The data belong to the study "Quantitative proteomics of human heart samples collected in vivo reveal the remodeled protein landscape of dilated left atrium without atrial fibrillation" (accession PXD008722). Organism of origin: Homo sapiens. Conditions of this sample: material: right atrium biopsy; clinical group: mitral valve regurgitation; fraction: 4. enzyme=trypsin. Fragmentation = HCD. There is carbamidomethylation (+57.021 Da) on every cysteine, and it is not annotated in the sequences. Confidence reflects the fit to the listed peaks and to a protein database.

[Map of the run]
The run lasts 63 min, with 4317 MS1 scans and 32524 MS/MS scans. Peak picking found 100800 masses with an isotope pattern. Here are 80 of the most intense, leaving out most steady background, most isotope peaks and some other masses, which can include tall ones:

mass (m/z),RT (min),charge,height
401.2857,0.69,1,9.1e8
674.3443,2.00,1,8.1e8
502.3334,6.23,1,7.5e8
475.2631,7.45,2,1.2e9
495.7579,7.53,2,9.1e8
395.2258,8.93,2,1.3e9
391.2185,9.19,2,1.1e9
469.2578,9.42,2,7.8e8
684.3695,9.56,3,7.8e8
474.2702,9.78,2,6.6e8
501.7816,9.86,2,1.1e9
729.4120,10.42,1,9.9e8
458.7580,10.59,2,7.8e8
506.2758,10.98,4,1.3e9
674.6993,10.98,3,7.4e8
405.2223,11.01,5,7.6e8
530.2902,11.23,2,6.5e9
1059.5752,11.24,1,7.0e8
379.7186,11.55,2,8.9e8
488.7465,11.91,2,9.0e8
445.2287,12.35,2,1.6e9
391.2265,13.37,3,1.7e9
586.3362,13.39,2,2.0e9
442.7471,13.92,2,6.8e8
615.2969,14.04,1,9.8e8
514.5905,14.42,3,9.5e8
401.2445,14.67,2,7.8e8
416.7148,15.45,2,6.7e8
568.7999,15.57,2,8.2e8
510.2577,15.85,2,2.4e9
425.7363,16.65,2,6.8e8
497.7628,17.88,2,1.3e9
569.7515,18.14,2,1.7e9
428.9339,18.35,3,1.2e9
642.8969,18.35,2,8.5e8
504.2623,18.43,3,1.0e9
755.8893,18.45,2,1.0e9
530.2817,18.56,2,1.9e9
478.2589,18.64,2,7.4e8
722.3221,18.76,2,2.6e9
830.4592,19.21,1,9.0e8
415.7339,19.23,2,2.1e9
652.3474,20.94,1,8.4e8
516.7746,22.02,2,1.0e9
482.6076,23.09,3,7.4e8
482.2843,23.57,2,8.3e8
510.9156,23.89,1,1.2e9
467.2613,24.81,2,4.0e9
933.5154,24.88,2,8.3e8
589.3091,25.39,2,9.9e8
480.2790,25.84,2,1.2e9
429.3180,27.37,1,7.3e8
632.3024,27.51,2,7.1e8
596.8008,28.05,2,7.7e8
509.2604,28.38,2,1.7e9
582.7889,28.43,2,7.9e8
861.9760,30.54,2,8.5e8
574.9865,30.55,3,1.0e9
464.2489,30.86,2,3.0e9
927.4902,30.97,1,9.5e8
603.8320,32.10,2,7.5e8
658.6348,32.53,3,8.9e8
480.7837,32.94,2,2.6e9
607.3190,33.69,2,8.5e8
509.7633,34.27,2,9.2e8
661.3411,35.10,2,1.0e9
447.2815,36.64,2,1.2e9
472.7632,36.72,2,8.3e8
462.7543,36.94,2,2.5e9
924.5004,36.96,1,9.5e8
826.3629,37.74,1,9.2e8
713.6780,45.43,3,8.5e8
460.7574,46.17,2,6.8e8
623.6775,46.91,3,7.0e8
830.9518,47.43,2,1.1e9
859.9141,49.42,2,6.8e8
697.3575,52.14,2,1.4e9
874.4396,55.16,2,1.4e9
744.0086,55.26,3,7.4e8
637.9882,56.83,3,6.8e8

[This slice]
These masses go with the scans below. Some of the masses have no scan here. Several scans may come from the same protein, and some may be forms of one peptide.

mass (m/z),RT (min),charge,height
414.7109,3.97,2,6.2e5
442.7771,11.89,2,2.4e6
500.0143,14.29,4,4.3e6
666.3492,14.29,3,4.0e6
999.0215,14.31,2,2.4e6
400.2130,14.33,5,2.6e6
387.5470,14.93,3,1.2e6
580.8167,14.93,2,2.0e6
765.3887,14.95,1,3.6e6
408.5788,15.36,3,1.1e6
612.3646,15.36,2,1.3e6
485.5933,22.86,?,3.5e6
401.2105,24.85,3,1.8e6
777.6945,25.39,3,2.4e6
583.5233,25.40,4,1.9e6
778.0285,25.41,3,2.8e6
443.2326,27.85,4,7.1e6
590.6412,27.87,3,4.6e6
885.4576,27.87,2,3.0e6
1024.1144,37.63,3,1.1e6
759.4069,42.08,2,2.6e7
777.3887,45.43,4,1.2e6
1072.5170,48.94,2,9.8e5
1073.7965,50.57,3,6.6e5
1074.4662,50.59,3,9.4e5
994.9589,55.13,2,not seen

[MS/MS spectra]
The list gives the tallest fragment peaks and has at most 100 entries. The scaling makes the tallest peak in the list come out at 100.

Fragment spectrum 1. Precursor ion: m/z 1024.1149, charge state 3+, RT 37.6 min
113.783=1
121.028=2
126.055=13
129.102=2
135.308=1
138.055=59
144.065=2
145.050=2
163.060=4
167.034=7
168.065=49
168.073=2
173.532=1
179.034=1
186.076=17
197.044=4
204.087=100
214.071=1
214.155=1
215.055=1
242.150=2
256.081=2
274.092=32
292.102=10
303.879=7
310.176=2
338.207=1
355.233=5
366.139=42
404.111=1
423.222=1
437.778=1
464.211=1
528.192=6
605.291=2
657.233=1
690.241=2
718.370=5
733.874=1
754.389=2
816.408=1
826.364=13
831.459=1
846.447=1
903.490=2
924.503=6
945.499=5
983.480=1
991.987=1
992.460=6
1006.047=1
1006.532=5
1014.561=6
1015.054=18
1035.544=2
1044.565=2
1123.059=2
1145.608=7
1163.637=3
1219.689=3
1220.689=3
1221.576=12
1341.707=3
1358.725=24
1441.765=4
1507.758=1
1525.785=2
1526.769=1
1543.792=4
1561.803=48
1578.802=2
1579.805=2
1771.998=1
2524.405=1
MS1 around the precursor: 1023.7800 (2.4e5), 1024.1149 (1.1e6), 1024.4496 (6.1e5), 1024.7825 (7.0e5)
Fragment ions:
y5 605.29
y6 +L 718.37
y7 +I 831.46
y8 +N 945.50
y9 +V 1044.57
y10 +T 1145.61
y1-H2O 129.10
HexNAc fragment 138.06
HexNAc fragment 144.07
HexNAc-2H2O 168.07
HexNAc-H2O 186.08
HexNAc 204.09
NeuAc-H2O 274.09
NeuAc 292.10
HexHexNAc 366.14
Hex2HexNAc 528.19
HexHexNAcNeuAc 657.23
Y0 1358.73
Y1 1561.80
Candidates, best first: {"N(HexNAc3Hex5NeuAc1)VTVNILNDQTK with an M+1 precursor": "90%"}

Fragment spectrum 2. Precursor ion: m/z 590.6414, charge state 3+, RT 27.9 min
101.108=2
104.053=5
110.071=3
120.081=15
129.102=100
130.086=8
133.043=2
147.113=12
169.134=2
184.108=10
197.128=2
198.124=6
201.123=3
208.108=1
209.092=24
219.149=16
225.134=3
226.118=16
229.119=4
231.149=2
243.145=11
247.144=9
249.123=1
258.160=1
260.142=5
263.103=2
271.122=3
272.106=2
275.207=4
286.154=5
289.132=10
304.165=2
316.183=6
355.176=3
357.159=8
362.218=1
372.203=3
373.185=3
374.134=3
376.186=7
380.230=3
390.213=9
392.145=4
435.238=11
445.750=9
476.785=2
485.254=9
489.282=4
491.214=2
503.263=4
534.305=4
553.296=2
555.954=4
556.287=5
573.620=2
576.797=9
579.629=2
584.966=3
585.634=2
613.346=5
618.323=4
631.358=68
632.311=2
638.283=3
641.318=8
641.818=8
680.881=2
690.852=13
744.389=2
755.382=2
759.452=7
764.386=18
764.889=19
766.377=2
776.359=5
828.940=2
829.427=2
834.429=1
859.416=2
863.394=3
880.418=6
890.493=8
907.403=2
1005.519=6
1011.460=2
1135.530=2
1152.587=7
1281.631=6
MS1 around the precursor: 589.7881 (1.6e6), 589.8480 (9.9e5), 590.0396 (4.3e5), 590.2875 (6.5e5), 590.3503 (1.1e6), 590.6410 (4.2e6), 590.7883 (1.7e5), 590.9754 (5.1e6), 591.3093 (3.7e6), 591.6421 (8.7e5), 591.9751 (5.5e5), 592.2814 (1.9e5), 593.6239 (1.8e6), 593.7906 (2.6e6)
Fragment ions:
y1 +K 147.11
y2 +K 275.21
y3 +C 435.24
y4 +V 534.31
y5 +P 631.36
y5^2 316.18
y6 +K 759.45
y6^2 380.23
y7 +M 890.49
y7^2 445.75
y8 +D 1005.52
y8^2 503.26
y9 +F 1152.59
y9^2 576.80
y10 +E 1281.63
y10^2 641.32
y11^2 +V 690.85
y12^2 +F 764.39
b2 +NK 243.15
b3 +F 390.21
b4 +V 489.28
b5 +E 618.32
b7 +FD 880.42
b8 +M 1011.46
y1-H2O 129.10
y1-NH3 130.09
y10-H2O^2 632.31
y12-H2O^2 755.38
b2-H2O 225.13
b2-NH3 226.12
b3-H2O 372.20
b3-NH3 373.19
b7-NH3 863.39
a3 362.22
p-NH3^3 584.97
int(PV-CO) 169.13
int(PV) 197.13
int(VE-CO) 201.12
int(FV-CO) 219.15
int(VE) 229.12
int(FV) 247.14
int(MK) 260.14
int(FD) 263.10
int(CK) 289.13
int(PVC) 357.16
int(EFD-H2O) 374.13
int(FVE) 376.19
int(EFD) 392.15
int(KPVC) 485.25
int(VEFD) 491.21
imm(K) 101.11
imm(M) 104.05
imm(F) 120.08
imm(C(cam)) 133.04
y10^2 isotope 641.82
y12^2 isotope 764.89
Candidates, best first: {"NKFVEFDMKPVCKK": "99%"}

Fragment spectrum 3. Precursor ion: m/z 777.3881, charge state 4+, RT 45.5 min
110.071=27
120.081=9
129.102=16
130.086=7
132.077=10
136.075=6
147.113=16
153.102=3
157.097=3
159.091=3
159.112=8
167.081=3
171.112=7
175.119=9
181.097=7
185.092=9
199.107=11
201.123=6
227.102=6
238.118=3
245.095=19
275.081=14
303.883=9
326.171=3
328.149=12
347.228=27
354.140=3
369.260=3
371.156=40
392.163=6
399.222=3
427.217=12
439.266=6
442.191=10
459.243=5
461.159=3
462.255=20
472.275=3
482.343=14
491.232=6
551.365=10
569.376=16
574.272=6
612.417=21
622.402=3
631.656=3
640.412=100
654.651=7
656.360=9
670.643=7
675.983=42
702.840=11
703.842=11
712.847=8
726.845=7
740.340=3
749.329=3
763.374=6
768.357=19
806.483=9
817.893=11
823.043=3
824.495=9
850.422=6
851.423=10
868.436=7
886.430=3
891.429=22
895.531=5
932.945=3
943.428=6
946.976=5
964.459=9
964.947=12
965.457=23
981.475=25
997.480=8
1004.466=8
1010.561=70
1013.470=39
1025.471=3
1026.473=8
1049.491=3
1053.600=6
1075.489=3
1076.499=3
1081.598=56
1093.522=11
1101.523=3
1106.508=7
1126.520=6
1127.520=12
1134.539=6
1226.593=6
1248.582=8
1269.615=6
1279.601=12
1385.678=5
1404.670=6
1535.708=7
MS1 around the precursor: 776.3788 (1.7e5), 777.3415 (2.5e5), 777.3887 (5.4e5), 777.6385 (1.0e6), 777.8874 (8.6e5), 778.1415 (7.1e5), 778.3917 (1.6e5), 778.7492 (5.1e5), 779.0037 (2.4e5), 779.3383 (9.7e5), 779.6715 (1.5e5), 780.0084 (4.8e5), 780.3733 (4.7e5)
Fragment ions:
y1 +K 147.11
y3 +SL 347.23
y4 +N(deam) 462.26
y6 +YD 740.34
y7 +K 868.44
y8 +E 997.48
y9 +H 1134.54
y10 +N 1248.58
y12 +GV 1404.67
y12^2 702.84
y13 +M 1535.71
y13^2 768.36
y14^2 +V 817.89
y15^2 +F 891.43
y16^2 +M(ox) 964.95
y17^2 +P 1013.47
y17^3 675.98
y19^2 +DA 1106.51
y22^3 +PSA 823.04
b3 +RVI 369.26
b4 +I 482.34
b5 +S 569.38
b6 +A 640.41
b8 +PS 824.50
b9 +A 895.53
b10 +D 1010.56
b11 +A 1081.60
y1-H2O 129.10
y1-NH3 130.09
y7-H2O 850.42
y16-CH4SO^2 932.95
y17-CH4SO^2 981.48
y17-H2O^2 1004.47
b2-NH3^2 120.08
b5-H2O 551.37
b6-H2O 622.40
b8-H2O 806.48
b9-H2O^2 439.27
a6 612.42
a11 1053.60
int(GV) 157.10
int(PS-H2O) 167.08
int(PS) 185.09
int(IS) 201.12
int(PM(ox)) 245.10
int(PSAD) 371.16
int(PM(ox)F) 392.16
int(PSADA) 442.19
int(PM(ox)FV) 491.23
imm(H) 110.07
imm(Y) 136.08
Candidates, best first: {"RVIISAPSADAPM(ox)FVMGVNHEKYDN(deam)SLK": "95%"}

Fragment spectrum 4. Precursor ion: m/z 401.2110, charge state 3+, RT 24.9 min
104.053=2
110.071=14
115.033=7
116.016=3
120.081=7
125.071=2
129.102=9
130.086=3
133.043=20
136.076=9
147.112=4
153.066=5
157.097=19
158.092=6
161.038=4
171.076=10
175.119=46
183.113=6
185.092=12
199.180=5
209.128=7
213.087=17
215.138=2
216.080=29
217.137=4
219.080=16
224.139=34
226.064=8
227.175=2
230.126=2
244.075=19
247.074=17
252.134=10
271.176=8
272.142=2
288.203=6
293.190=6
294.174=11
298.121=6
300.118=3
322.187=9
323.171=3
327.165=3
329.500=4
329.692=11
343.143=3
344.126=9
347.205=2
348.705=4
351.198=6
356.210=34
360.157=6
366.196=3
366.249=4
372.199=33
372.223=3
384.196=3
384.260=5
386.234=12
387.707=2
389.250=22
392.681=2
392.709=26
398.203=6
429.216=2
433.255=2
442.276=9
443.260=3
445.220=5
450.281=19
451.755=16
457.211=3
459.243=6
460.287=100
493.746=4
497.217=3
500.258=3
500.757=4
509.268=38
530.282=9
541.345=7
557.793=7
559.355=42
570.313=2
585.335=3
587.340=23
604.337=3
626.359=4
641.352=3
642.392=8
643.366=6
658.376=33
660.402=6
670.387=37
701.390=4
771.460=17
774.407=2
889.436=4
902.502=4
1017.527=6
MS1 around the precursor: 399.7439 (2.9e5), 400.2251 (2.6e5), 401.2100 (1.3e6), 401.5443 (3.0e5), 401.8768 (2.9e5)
Fragment ions:
y1 +K 147.11
y3 +FR 450.28
y4 +H 587.34
y4^2 294.17
y5 +A 658.38
y5^2 329.69
y6 +L 771.46
y6^2 386.23
y7 +M 902.50
y7^2 451.76
y8 +D 1017.53
y8^2 509.27
y9^2 +P 557.79
y9^3 372.20
b2 +SP 185.09
b3 +D 300.12
y1-H2O 129.10
y1-NH3 130.09
y3-NH3 433.26
y4-NH3 570.31
y5-NH3 641.35
y8-H2O^2 500.26
y8-NH3^2 500.76
a2 157.10
int(LAH) 322.19
int(PDM) 344.13
int(DML) 360.16
int(PDML) 457.21
imm(M) 104.05
imm(H) 110.07
imm(F) 120.08
Candidates, best first: {"SPDMLAHFRK": "99%"}

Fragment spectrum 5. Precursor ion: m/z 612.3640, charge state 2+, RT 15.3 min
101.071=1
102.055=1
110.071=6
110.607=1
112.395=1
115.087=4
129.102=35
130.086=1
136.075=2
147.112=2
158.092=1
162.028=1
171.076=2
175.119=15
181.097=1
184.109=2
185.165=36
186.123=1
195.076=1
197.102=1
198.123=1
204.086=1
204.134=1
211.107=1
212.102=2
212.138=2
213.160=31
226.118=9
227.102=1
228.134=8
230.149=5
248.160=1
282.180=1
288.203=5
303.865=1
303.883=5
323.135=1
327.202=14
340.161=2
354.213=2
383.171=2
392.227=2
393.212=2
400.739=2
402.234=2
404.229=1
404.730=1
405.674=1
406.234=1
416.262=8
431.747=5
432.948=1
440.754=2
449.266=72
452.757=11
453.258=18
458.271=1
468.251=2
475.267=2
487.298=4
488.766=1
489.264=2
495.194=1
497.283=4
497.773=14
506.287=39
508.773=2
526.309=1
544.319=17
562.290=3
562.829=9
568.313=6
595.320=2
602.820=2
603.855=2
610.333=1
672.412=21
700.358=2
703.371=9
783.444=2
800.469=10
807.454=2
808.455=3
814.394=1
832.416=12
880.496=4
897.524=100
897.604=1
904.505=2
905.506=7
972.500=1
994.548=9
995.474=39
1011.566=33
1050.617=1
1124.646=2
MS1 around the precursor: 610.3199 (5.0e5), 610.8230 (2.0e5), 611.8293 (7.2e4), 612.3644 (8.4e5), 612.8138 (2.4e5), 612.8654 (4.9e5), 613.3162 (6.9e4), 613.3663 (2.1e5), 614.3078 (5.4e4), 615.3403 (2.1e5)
Fragment ions:
y1 +R 175.12
y2 +L 288.20
y3 +Q 416.26
y4 +Q 544.32
y5 +K 672.41
y6 +Q 800.47
y6^2 400.74
y7 +P 897.52
y7^2 449.27
y8 +N 1011.57
y8^2 506.29
y9 +L 1124.65
y9^2 562.83
b2 +VL 213.16
b3 +N 327.20
y1-NH3 158.09
y4-H2O 526.31
y6-NH3 783.44
y6-NH3^2 392.23
y7-NH3 880.50
y7-NH3^2 440.75
y8-NH3 994.55
y8-NH3^2 497.77
a2 185.17
p-NH3^2 603.86
int(NP-CO) 184.11
int(PQ-CO) 198.12
int(NP) 212.10
int(PQ) 226.12
int(LN) 228.13
int(NPQ) 340.16
int(PQK) 354.21
int(PQKQQ) 610.33
imm(Q) 101.07
Candidates, best first: {"VLNPQKQQLR": "99%"}
Another precursor seems to contribute: TKYETDAIQR (2+, m/z 612.81): b2 230.15, b3 393.21, y4 487.30, y6 703.37, y7 832.42, y8 995.47

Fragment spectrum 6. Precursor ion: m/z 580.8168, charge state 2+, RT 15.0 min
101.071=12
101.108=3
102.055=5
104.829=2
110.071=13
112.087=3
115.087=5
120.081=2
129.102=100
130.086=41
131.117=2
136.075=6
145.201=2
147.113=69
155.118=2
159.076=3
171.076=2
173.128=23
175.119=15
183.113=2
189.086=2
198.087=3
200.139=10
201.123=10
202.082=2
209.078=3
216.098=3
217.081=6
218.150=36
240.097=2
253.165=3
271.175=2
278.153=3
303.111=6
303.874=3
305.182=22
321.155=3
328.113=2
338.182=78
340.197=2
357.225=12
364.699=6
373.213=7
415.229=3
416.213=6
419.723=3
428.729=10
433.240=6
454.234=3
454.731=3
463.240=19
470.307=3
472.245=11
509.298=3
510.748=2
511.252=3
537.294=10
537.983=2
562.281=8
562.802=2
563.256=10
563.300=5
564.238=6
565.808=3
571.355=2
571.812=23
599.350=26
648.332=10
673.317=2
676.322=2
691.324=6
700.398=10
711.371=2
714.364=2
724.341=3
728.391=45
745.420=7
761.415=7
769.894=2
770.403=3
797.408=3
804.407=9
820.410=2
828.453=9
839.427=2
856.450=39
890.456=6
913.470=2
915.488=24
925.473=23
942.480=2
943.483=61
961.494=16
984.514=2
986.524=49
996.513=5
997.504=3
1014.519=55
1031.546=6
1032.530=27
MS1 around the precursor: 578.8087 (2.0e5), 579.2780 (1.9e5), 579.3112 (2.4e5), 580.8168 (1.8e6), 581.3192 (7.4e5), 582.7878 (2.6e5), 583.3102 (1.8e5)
Fragment ions:
y1 +K 147.11
y2 +A 218.15
y3 +S 305.18
y4 +Q 433.24
y5 +E 562.28
y6 +E 691.32
y7 +L 804.41
b2 +SL 201.12
b3 +R 357.23
b4 +L 470.31
b5 +E 599.35
b6 +E 728.39
b6^2 364.70
b7 +Q 856.45
b7^2 428.73
b8 +S 943.48
b8^2 472.25
b9 +A 1014.52
y1-H2O 129.10
y1-NH3 130.09
y2-H2O 200.14
y4-H2O 415.23
y4-NH3 416.21
y6-H2O 673.32
b2-H2O 183.11
b3-NH3 340.20
b6-NH3 711.37
b7-NH3 839.43
b7-H2O^2 419.72
b8-H2O 925.47
b8-H2O^2 463.24
b9-H2O 996.51
a2 173.13
a5 571.36
a6 700.40
a7 828.45
a8 915.49
a9 986.52
p-H2O^2 571.81
int(SA) 159.08
int(QS-H2O) 198.09
int(QS) 216.10
imm(Q) 101.07
imm(K) 101.11
imm(E) 102.06
imm(R-NH3) 112.09
Candidates, best first: {"SLRLEEQSAK": "99%"}

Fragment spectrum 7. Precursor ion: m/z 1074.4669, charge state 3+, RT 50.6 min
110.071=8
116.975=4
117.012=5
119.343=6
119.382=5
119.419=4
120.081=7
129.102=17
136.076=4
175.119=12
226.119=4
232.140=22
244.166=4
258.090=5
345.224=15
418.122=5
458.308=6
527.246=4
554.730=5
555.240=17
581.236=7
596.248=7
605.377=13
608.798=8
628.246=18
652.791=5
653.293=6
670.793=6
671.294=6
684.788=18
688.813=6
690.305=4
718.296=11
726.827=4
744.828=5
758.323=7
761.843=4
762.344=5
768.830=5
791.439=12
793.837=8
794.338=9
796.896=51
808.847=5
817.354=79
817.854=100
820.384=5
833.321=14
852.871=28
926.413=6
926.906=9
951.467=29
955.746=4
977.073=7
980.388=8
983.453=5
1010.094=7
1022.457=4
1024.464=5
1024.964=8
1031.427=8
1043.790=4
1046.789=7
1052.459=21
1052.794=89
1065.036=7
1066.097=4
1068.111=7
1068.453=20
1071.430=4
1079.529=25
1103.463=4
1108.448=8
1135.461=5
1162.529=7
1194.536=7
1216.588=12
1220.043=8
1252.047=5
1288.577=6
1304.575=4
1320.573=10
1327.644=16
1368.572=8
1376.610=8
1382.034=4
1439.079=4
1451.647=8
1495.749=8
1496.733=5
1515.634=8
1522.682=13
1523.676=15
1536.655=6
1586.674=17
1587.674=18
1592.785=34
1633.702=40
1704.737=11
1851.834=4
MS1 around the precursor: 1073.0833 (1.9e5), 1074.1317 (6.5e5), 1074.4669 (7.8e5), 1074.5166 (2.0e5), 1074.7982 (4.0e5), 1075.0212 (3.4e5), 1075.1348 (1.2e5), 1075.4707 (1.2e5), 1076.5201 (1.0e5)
Fragment ions:
y1 +R 175.12
y2 +G 232.14
y3 +I 345.22
y4 +I 458.31
y5 +F 605.38
y7 +GE 791.44
y8 +C 951.47
y9 +Q 1079.53
y10 +H 1216.59
y10^2 608.80
y11 +C 1376.61
y11^2 688.81
y12 +C 1536.66
y12^2 768.83
y13 +P 1633.70
y13^2 817.35
y14 +A 1704.74
y14^2 852.87
y15^2 +F 926.41
b4 581.24
b5 +H 718.30
b6 +D 833.32
b7 +F 980.39
b8 +Q 1108.45
b8^2 554.73
b9^2 +M(ox) 628.25
b10 +L 1368.57
b10^2 684.79
b11 +F 1515.63
b11^2 758.32
b12 +A 1586.67
b12^2 793.84
y13-NH3^2 808.85
b10-CH4SO 1304.58
b11-CH4SO 1451.65
b12-CH4SO 1522.68
a5 690.31
p-CH4SO^3 1052.46
p-NH3^3 1068.11
int(PC) 258.09
int(PCC) 418.12
imm(H) 110.07
imm(F) 120.08
imm(Y) 136.08
b12^2 isotope 794.34
y13^2 isotope 817.85
p-CH4SO^3 isotope 1052.79
p-NH3^3 isotope 1068.45
b12-CH4SO isotope 1523.68
b12 isotope 1587.67
Candidates, best first: {"KYCEHDFQM(ox)LFAPCCHQCGEFIIGR with an M+2 precursor": "99%"}

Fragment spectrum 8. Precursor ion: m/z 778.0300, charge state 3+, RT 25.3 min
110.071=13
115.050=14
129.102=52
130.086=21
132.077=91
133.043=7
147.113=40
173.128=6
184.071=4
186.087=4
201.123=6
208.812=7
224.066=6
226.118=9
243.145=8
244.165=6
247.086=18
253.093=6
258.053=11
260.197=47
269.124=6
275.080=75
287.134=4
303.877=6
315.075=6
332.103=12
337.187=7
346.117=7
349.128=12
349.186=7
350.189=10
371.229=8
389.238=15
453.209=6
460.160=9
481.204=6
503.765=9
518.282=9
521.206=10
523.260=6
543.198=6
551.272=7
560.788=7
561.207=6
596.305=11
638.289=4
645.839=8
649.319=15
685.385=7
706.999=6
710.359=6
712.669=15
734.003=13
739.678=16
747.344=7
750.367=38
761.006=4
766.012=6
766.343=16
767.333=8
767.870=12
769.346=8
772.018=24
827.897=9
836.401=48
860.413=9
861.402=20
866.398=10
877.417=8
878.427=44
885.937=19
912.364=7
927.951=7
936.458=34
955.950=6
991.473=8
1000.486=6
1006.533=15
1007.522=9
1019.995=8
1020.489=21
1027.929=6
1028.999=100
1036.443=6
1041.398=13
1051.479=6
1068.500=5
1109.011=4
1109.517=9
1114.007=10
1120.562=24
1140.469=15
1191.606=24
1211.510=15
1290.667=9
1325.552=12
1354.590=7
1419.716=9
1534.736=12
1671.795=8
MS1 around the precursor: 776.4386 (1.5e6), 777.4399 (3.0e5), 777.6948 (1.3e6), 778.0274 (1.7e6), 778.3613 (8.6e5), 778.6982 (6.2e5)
Fragment ions:
y1 +K 147.11
y2 +L 260.20
y3 +E 389.24
y4 +E 518.28
y5 +M 649.32
y6 +T 750.37
y7 +Q 878.43
y8 +K 1006.53
y8^2 503.77
y9 +N 1120.56
y9^2 560.79
y10 +A 1191.61
y10^2 596.31
y11 +V 1290.67
y11^2 645.84
y12 +E 1419.72
y12^2 710.36
y13 +D 1534.74
y13^2 767.87
y14 +H 1671.80
y14^2 836.40
y15^2 +V 885.94
y16^2 +T 936.46
y17^2 +Q 1000.49
y18^2 +G 1029.00
y19^2 +C 1109.01
y19^3 739.68
b2 +NC 275.08
b3 +G 332.10
b4 +Q 460.16
b5 +T 561.21
b8 +VHD 912.36
b9 +E 1041.40
b9^2 521.21
b10 +V 1140.47
b11 +A 1211.51
b12 +N 1325.55
b18^2 1036.44
y1-H2O 129.10
y1-NH3 130.09
y3-H2O 371.23
y7-H2O 860.41
y7-NH3 861.40
y14-NH3^2 827.90
y15-NH3^2 877.42
y16-NH3^2 927.95
y17-H2O^2 991.47
y18-H2O^2 1020.00
y18-NH3^2 1020.49
b2-NH3 258.05
b3-NH3 315.08
b5-H2O 543.20
b18-NH3^2 1027.93
a2 247.09
p-NH3^3 772.02
int(TV-CO) 173.13
int(GQ) 186.09
int(TV) 201.12
int(NK) 243.15
int(HD) 253.09
int(GQT-H2O) 269.12
int(GQT) 287.13
int(CGQ) 346.12
int(TVHD) 453.21
int(VHDE) 481.20
imm(H) 110.07
imm(C(cam)) 133.04
y19^2 isotope 1109.52
Candidates, best first: {"NCGQTVHDEVANKQTMEELK with an M+1 precursor": "99%"}

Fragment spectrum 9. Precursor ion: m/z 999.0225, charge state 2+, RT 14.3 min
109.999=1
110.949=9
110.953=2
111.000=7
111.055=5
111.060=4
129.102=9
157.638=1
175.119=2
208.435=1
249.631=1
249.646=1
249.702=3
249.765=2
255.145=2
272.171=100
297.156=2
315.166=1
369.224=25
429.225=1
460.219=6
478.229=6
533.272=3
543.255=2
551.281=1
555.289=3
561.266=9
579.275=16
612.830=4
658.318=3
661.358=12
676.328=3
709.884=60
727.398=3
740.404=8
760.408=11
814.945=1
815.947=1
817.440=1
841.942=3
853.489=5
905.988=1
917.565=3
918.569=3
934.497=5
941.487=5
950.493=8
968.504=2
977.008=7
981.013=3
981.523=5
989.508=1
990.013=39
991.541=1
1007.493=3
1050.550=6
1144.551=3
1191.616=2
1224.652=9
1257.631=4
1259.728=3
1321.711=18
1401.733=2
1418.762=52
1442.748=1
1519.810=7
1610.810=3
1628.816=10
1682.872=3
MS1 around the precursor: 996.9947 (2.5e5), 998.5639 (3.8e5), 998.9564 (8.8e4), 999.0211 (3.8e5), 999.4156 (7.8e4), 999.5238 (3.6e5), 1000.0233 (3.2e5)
Fragment ions:
y2 +RP 272.17
y3 +P 369.22
y5 +GE 555.29
y7 +GK 740.40
y8 +I 853.49
y11 +PHH 1224.65
y11^2 612.83
y12 +P 1321.71
y12^2 661.36
y13 +P 1418.76
y13^2 709.88
y14 +T 1519.81
y14^2 760.41
y15 +Y 1682.87
y15^2 841.94
y16^2 +K 905.99
y17^2 +G 934.50
b3 +EGK 315.17
b4 +Y 478.23
b5 +T 579.28
b6 +P 676.33
b9 +PPH 1007.49
b10 +H 1144.55
b11 +I 1257.63
b13 +GK 1442.75
b15 +GE 1628.82
b17^2 +PR 941.49
y2-NH3 255.15
y13-NH3 1401.73
b3-H2O 297.16
b4-H2O 460.22
b5-H2O 561.27
b6-H2O 658.32
b15-H2O 1610.81
a5 551.28
p-H2O^2 990.01
int(PPPH) 429.23
Candidates, best first: {"EGKYTPPPHHIGKGEPRP": "99%"}

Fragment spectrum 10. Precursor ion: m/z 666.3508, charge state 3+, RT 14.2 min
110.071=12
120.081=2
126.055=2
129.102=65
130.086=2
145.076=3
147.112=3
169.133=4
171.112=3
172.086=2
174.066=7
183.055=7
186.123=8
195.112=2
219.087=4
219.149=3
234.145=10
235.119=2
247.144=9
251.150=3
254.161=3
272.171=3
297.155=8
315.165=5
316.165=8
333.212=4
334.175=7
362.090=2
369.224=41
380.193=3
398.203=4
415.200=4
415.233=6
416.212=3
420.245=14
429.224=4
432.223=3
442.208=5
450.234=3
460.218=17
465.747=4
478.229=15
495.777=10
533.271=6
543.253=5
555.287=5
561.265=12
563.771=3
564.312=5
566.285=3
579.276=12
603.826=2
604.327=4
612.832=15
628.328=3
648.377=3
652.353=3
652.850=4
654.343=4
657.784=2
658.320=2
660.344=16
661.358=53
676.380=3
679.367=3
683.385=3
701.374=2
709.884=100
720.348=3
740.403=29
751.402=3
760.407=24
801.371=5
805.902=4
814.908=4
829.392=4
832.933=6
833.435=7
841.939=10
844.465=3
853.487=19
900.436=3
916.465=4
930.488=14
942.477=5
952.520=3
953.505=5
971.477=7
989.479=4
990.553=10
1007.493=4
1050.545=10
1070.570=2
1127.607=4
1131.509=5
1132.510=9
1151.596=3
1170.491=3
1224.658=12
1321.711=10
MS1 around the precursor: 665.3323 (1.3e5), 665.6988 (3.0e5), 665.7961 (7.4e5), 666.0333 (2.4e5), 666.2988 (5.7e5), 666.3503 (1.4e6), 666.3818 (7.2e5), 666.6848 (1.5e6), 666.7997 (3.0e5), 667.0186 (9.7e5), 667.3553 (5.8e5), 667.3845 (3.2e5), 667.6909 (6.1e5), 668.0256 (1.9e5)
Same neutral mass as scan 9, in a different charge state and at about the same time. Shared peaks include scan 9's y8, y11, y11^2, y12, y12^2, y13^2, y14^2 and y15^2.
Fragment ions:
y2 +RP 272.17
y3 +P 369.22
y5 +GE 555.29
y6 +K 683.39
y7 +G 740.40
y8 +I 853.49
y9 +H 990.55
y9^2 495.78
y10 +H 1127.61
y11 +P 1224.66
y11^2 612.83
y12 +P 1321.71
y12^2 661.36
y13^2 +P 709.88
y14^2 +T 760.41
y15^2 +Y 841.94
y16^3 +K 604.33
b3 +EGK 315.17
b4 +Y 478.23
b5 +T 579.28
b9 1007.49
b15^2 814.91
y2-H2O 254.16
y11-H2O^2 603.83
y12-H2O^2 652.35
y12-NH3^2 652.85
y13-NH3^2 701.37
y14-H2O^2 751.40
y15-H2O^2 832.93
y15-NH3^2 833.44
b3-H2O 297.16
b4-H2O 460.22
b5-H2O 561.27
b6-H2O 658.32
b9-H2O 989.48
b10-H2O^2 563.77
b15-H2O^2 805.90
a4 450.23
p-H2O^3 660.34
int(IG) 171.11
int(GK) 186.12
int(PP) 195.11
int(PH) 235.12
int(HI) 251.15
int(PPPH) 429.22
int(PPPHH) 566.29
int(PPPHHI) 679.37
imm(H) 110.07
Candidates, best first: {"EGKYTPPPHHIGKGEPRP": "99%"}

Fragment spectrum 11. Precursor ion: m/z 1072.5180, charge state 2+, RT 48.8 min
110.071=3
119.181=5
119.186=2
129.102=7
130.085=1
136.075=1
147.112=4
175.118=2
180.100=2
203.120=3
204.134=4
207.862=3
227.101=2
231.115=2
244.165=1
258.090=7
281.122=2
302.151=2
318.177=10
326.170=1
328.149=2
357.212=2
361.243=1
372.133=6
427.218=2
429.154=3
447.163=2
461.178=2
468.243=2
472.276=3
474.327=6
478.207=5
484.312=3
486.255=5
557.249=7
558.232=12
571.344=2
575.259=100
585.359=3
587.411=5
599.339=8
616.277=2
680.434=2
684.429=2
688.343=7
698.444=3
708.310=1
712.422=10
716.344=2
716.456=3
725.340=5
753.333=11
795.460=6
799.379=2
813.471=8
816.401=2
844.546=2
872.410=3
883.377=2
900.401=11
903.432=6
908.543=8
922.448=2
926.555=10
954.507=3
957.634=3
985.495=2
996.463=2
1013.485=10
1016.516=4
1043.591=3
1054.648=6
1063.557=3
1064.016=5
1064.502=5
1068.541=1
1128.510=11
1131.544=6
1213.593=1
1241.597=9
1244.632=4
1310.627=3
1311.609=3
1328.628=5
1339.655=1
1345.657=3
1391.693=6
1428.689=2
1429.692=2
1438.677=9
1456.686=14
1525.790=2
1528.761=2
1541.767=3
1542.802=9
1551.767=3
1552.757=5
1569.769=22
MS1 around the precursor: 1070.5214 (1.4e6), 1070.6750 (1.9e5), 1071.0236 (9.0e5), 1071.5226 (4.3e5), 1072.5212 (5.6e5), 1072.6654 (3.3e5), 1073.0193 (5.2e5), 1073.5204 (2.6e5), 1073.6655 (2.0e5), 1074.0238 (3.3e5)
Fragment ions:
y1 +K 147.11
y2 +G 204.13
y3 +N 318.18
y4 +C 478.21
y5 +P 575.26
y6 +I 688.34
y7 +Q 816.40
y8 +S 903.43
y9 +L 1016.52
y10 +D 1131.54
y11 +I 1244.63
y12 +F 1391.69
y13 +H 1528.76
b2 +VM 231.12
b3 +A 302.15
b6 +EAN 616.28
b7 +H 753.33
b8 +F 900.40
b9 +I 1013.49
b10 +D 1128.51
b11 +L 1241.60
b12 +S 1328.63
b13 +Q 1456.69
b14 +I 1569.77
y1-H2O 129.10
y1-NH3 130.09
y4-NH3 461.18
y5-NH3 558.23
y7-NH3 799.38
b8-NH3 883.38
b9-NH3 996.46
b12-H2O 1310.63
b12-NH3 1311.61
b13-H2O 1438.68
b14-H2O 1551.77
a2 203.12
a7 725.34
a8 872.41
a9 985.50
a11 1213.59
a13 1428.69
a14 1541.77
int(PC) 258.09
int(PCN) 372.13
int(PCNG) 429.15
imm(H) 110.07
a13 isotope 1429.69
Candidates, best first: {"VMAEANHFIDLSQIPCNGK": "99%"}

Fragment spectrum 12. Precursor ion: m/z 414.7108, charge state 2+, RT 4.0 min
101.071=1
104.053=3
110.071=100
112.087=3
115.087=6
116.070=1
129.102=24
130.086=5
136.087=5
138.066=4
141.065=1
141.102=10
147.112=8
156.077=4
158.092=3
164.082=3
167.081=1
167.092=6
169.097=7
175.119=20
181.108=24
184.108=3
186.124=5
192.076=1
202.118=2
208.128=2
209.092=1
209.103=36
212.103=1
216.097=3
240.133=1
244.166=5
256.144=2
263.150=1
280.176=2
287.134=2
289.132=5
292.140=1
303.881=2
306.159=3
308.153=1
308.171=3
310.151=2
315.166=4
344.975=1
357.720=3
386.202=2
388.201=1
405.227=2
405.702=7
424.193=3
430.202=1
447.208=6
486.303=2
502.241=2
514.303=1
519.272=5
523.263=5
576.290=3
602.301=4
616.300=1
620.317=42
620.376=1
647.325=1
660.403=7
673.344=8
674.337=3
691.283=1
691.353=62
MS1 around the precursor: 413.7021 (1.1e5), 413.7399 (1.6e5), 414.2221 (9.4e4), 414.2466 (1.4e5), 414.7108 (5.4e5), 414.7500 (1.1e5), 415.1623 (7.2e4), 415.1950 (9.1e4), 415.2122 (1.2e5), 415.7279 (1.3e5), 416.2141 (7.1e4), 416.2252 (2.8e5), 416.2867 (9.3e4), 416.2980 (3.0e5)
Fragment ions:
y1 +R 175.12
y2 +M 306.16
y3 +V 405.23
y4 +N 519.27
y5 +T 620.32
y6 +A 691.35
b2 +HA 209.10
b3 +T 310.15
b4 +N 424.19
b5 +V 523.26
y1-NH3 158.09
y2-NH3 289.13
y3-NH3 388.20
y4-NH3 502.24
y5-H2O 602.30
y6-H2O 673.34
b3-H2O 292.14
a2 181.11
p-H2O^2 405.70
int(TN) 216.10
int(ATN) 287.13
int(TNV) 315.17
int(ATNV) 386.20
imm(M) 104.05
imm(H) 110.07
imm(R-NH3) 112.09
Candidates, best first: {"HATNVMR": "99%"}

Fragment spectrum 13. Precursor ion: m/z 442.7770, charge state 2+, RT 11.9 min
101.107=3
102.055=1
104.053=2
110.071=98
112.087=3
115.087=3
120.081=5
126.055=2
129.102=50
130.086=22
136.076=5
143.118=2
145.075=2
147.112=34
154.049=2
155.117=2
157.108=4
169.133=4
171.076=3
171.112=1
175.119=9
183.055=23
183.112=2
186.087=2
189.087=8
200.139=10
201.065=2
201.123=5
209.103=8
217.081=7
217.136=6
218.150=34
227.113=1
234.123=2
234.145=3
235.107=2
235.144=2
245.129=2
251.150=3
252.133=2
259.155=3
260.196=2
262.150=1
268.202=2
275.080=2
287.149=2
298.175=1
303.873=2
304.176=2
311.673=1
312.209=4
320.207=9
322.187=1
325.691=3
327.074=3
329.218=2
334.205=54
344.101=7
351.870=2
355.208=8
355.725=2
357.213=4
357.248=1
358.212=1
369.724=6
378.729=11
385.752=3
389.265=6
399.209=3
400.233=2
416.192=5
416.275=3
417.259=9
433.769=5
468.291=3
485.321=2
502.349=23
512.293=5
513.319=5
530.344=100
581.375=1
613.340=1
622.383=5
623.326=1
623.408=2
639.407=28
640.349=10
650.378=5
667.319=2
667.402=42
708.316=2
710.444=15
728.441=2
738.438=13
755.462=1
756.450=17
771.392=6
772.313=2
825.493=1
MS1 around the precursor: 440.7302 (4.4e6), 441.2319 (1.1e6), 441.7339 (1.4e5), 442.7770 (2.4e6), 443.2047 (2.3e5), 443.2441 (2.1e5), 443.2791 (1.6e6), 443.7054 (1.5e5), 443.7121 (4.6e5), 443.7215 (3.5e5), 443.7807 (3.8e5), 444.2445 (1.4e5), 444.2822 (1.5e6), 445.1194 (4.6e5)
Fragment ions:
y1 +K 147.11
y2 +A 218.15
y3 +H 355.21
y4 +L 468.29
y5 +I 581.38
y6 +F 728.44
b2 +RF 304.18
b3 +I 417.26
b4 +L 530.34
b5 +H 667.40
b5^2 334.21
b6 +A 738.44
b6^2 369.72
y1-H2O 129.10
y1-NH3 130.09
y2-H2O 200.14
y2-NH3 201.12
b2-NH3 287.15
b3-NH3 400.23
b4-NH3 513.32
b5-NH3 650.38
b5-NH3^2 325.69
a3 389.27
a4 502.35
a5 639.41
a6 710.44
p-H2O^2 433.77
int(HA) 209.10
int(LH) 251.15
int(LHA) 322.19
imm(K) 101.11
imm(H) 110.07
imm(R-NH3) 112.09
imm(F) 120.08
Candidates, best first: {"RFILHAK": "99%"}

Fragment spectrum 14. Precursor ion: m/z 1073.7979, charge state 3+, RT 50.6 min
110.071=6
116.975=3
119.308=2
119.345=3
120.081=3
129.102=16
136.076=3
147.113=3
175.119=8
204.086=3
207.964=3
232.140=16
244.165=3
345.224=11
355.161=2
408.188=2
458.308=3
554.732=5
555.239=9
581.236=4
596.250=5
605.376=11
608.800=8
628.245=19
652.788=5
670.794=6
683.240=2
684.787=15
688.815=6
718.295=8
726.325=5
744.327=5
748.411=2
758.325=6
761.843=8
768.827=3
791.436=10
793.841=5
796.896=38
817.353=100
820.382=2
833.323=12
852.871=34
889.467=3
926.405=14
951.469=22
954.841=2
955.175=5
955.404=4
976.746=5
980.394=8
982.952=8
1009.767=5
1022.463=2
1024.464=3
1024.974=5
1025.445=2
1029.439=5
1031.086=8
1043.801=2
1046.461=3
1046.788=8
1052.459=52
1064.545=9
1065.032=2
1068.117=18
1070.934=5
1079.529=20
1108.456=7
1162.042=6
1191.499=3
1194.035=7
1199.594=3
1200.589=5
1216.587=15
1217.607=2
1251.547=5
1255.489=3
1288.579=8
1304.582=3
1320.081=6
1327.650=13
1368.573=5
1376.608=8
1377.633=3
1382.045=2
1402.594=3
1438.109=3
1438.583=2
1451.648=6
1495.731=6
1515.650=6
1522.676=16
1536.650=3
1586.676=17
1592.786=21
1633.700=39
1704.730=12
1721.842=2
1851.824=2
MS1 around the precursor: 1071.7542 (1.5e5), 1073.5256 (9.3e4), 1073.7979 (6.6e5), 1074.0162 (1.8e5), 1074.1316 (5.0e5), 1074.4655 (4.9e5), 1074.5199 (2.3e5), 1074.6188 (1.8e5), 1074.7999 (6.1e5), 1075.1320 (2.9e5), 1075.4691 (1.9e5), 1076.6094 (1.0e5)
Fragment ions:
y1 +R 175.12
y2 +G 232.14
y3 +I 345.22
y4 +I 458.31
y5 +F 605.38
y7 +GE 791.44
y8 +C 951.47
y9 +Q 1079.53
y10 +H 1216.59
y10^2 608.80
y11 +C 1376.61
y11^2 688.82
y12 +C 1536.65
y12^2 768.83
y13 +P 1633.70
y13^2 817.35
y14 +A 1704.73
y14^2 852.87
y15 +F 1851.82
y15^2 926.41
y16^2 +L 982.95
y19^2 +FQM(ox) 1194.04
y20^2 +D 1251.55
y21^2 +H 1320.08
y23^3 +CE 976.75
b4 581.24
b5 +H 718.30
b6 +D 833.32
b7 +F 980.39
b8 +Q 1108.46
b8^2 554.73
b9 +M(ox) 1255.49
b9^2 628.25
b10 +L 1368.57
b10^2 684.79
b11 +F 1515.65
b11^2 758.33
b12 +A 1586.68
b12^2 793.84
b16^2 1070.93
b11-CH4SO 1451.65
b12-CH4SO 1522.68
p-CH4SO^3 1052.46
p-NH3^3 1068.12
int(PCCHQ) 683.24
imm(H) 110.07
imm(F) 120.08
imm(Y) 136.08
Candidates, best first: {"KYCEHDFQM(ox)LFAPCCHQCGEFIIGR": "99%"}

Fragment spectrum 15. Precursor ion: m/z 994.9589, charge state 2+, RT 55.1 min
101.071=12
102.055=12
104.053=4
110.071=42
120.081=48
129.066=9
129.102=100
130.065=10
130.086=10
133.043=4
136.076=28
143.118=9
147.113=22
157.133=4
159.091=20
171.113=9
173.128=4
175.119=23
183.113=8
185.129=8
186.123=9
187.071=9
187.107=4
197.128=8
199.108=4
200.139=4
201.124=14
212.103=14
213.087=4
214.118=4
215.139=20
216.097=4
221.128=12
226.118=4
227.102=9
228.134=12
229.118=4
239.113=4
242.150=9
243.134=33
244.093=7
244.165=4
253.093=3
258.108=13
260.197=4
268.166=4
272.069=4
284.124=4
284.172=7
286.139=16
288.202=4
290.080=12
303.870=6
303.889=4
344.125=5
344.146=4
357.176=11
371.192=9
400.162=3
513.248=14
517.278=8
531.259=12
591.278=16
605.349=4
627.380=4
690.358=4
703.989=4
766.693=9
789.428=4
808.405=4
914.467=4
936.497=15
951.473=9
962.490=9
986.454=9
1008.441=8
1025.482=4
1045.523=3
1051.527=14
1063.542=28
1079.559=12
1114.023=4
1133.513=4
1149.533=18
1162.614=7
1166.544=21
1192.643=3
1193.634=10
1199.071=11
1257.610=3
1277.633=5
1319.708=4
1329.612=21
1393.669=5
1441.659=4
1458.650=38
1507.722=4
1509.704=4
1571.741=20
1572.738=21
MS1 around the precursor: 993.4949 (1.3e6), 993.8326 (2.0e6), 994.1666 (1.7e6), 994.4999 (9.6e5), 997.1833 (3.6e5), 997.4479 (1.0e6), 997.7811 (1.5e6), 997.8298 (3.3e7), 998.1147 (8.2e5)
Fragment ions:
y1 +R 175.12
y2 +L 288.20
y5 +ECL 690.36
y6 +V 789.43
y7 +F 936.50
y8 +D 1051.53
y9 +D 1166.54
y10 +Y 1329.61
y11 +E 1458.65
y12 +I 1571.74
b2 +EC 290.08
b4 +KI 531.26
y9-NH3 1149.53
b2-H2O 272.07
b3-H2O 400.16
b4-H2O 513.25
a1 102.06
imm(F) 120.08
imm(C(cam)) 133.04
imm(Y) 136.08
y12 isotope 1572.74
Candidates, best first: {"ECKIEYDDFVECLLR": "99%"}

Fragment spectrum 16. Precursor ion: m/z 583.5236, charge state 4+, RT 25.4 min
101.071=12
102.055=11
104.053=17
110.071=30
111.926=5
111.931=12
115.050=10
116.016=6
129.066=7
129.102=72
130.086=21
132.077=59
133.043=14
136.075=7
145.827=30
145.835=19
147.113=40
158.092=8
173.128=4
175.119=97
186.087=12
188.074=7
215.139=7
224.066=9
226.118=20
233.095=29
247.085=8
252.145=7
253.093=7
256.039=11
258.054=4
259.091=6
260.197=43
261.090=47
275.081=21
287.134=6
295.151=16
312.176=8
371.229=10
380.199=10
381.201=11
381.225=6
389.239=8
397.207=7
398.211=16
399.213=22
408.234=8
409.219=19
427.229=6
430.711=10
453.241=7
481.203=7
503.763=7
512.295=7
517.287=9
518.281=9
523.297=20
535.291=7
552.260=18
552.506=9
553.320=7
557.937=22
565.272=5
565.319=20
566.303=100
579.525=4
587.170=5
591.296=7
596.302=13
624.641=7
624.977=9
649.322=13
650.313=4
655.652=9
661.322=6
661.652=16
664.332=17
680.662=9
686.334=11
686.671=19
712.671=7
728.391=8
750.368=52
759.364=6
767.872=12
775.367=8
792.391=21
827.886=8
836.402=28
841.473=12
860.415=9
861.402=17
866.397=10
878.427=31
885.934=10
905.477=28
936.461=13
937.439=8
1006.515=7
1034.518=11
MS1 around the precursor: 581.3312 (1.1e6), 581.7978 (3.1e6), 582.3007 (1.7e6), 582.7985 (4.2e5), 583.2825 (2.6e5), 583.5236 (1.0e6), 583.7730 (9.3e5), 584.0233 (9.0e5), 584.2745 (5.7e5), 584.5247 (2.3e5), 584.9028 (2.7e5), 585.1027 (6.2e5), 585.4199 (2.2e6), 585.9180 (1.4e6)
Fragment ions:
y1 +K 147.11
y2 +L 260.20
y3 +E 389.24
y4 +E 518.28
y5 +M 649.32
y6 +T 750.37
y7 +Q 878.43
y8 +K 1006.52
y8^2 503.76
y10^2 +AN 596.30
y13^2 +DEV 767.87
y14^2 +H 836.40
y14^3 557.94
y15^2 +V 885.93
y16^2 +T 936.46
y16^3 624.64
y18^3 +GQ 686.33
b2 +NC 275.08
y1-H2O 129.10
y1-NH3 130.09
y3-H2O 371.23
y7-H2O 860.42
y7-NH3 861.40
y7-H2O^2 430.71
y13-NH3^2 759.36
y14-NH3^2 827.89
b2-NH3 258.05
a2 247.09
int(GQT) 287.13
int(VHDE) 481.20
imm(Q) 101.07
imm(E) 102.06
imm(M) 104.05
imm(H) 110.07
imm(C(cam)) 133.04
y16^3 isotope 624.98
y18^3 isotope 686.67
Candidates, best first: {"NCGQTVHDEVANKQTMEELK": "99%"}

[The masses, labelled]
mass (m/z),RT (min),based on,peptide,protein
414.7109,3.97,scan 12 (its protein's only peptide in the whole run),HATNVMR,PKNOX1 (rests on one peptide)
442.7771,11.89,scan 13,RFILHAK,ABCE1
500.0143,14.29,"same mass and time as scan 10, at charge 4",EGKYTPPPHHIGKGEPRP,NDUFS5
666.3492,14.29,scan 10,EGKYTPPPHHIGKGEPRP,NDUFS5
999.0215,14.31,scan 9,EGKYTPPPHHIGKGEPRP,NDUFS5
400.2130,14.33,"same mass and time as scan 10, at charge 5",EGKYTPPPHHIGKGEPRP,NDUFS5
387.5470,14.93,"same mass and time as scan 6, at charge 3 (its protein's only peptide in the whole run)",SLRLEEQSAK,ZZEF1 (rests on one peptide)
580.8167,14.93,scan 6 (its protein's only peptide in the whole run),SLRLEEQSAK,ZZEF1 (rests on one peptide)
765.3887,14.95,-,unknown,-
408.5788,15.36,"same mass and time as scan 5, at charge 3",VLNPQKQQLR,AP1G1
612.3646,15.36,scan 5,VLNPQKQQLR,AP1G1
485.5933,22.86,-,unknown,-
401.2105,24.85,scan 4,SPDMLAHFRK,AP1G1
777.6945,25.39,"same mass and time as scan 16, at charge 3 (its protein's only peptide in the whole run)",NCGQTVHDEVANKQTMEELK,HGS (rests on one peptide)
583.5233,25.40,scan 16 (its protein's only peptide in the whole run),NCGQTVHDEVANKQTMEELK,HGS (rests on one peptide)
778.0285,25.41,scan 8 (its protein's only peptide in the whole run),NCGQTVHDEVANKQTMEELK with an M+1 precursor,HGS (rests on one peptide)
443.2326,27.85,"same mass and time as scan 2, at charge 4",NKFVEFDMKPVCKK,LIMS1
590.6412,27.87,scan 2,NKFVEFDMKPVCKK,LIMS1
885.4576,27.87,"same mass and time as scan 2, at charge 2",NKFVEFDMKPVCKK,LIMS1
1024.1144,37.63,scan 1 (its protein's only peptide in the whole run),N(HexNAc3Hex5NeuAc1)VTVNILNDQTK with an M+1 precursor,SGCD (or a close relative) (rests on one peptide)
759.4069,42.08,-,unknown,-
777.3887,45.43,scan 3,RVIISAPSADAPM(ox)FVMGVNHEKYDN(deam)SLK,GAPDH
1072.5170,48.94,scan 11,VMAEANHFIDLSQIPCNGK,OGT
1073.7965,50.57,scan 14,KYCEHDFQM(ox)LFAPCCHQCGEFIIGR,LIMS1 (or a close relative)
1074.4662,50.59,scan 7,KYCEHDFQM(ox)LFAPCCHQCGEFIIGR with an M+2 precursor,LIMS1 (or a close relative)
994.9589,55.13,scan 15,ECKIEYDDFVECLLR,NDUFS5

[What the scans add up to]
- Scans 2, 7 and 14: 2 peptides of LIM and senescent cell antigen-like-containing domain protein 1 (LIMS1, P48059). These scans cover residues 57-81 and 289-302 of its 325 residues. 1 of the peptides could also come from a close relative.
- Scans 4 and 5: 2 peptides of AP-1 complex subunit gamma-1 (AP1G1, O43747). These scans cover residues 205-214 and 784-793 of its 822 residues.
- Scans 9, 10 and 15: 2 peptides of NADH dehydrogenase [ubiquinone] iron-sulfur protein 5 (NDUFS5, O43920). These scans cover residues 55-69 and 89-106 of its 106 residues.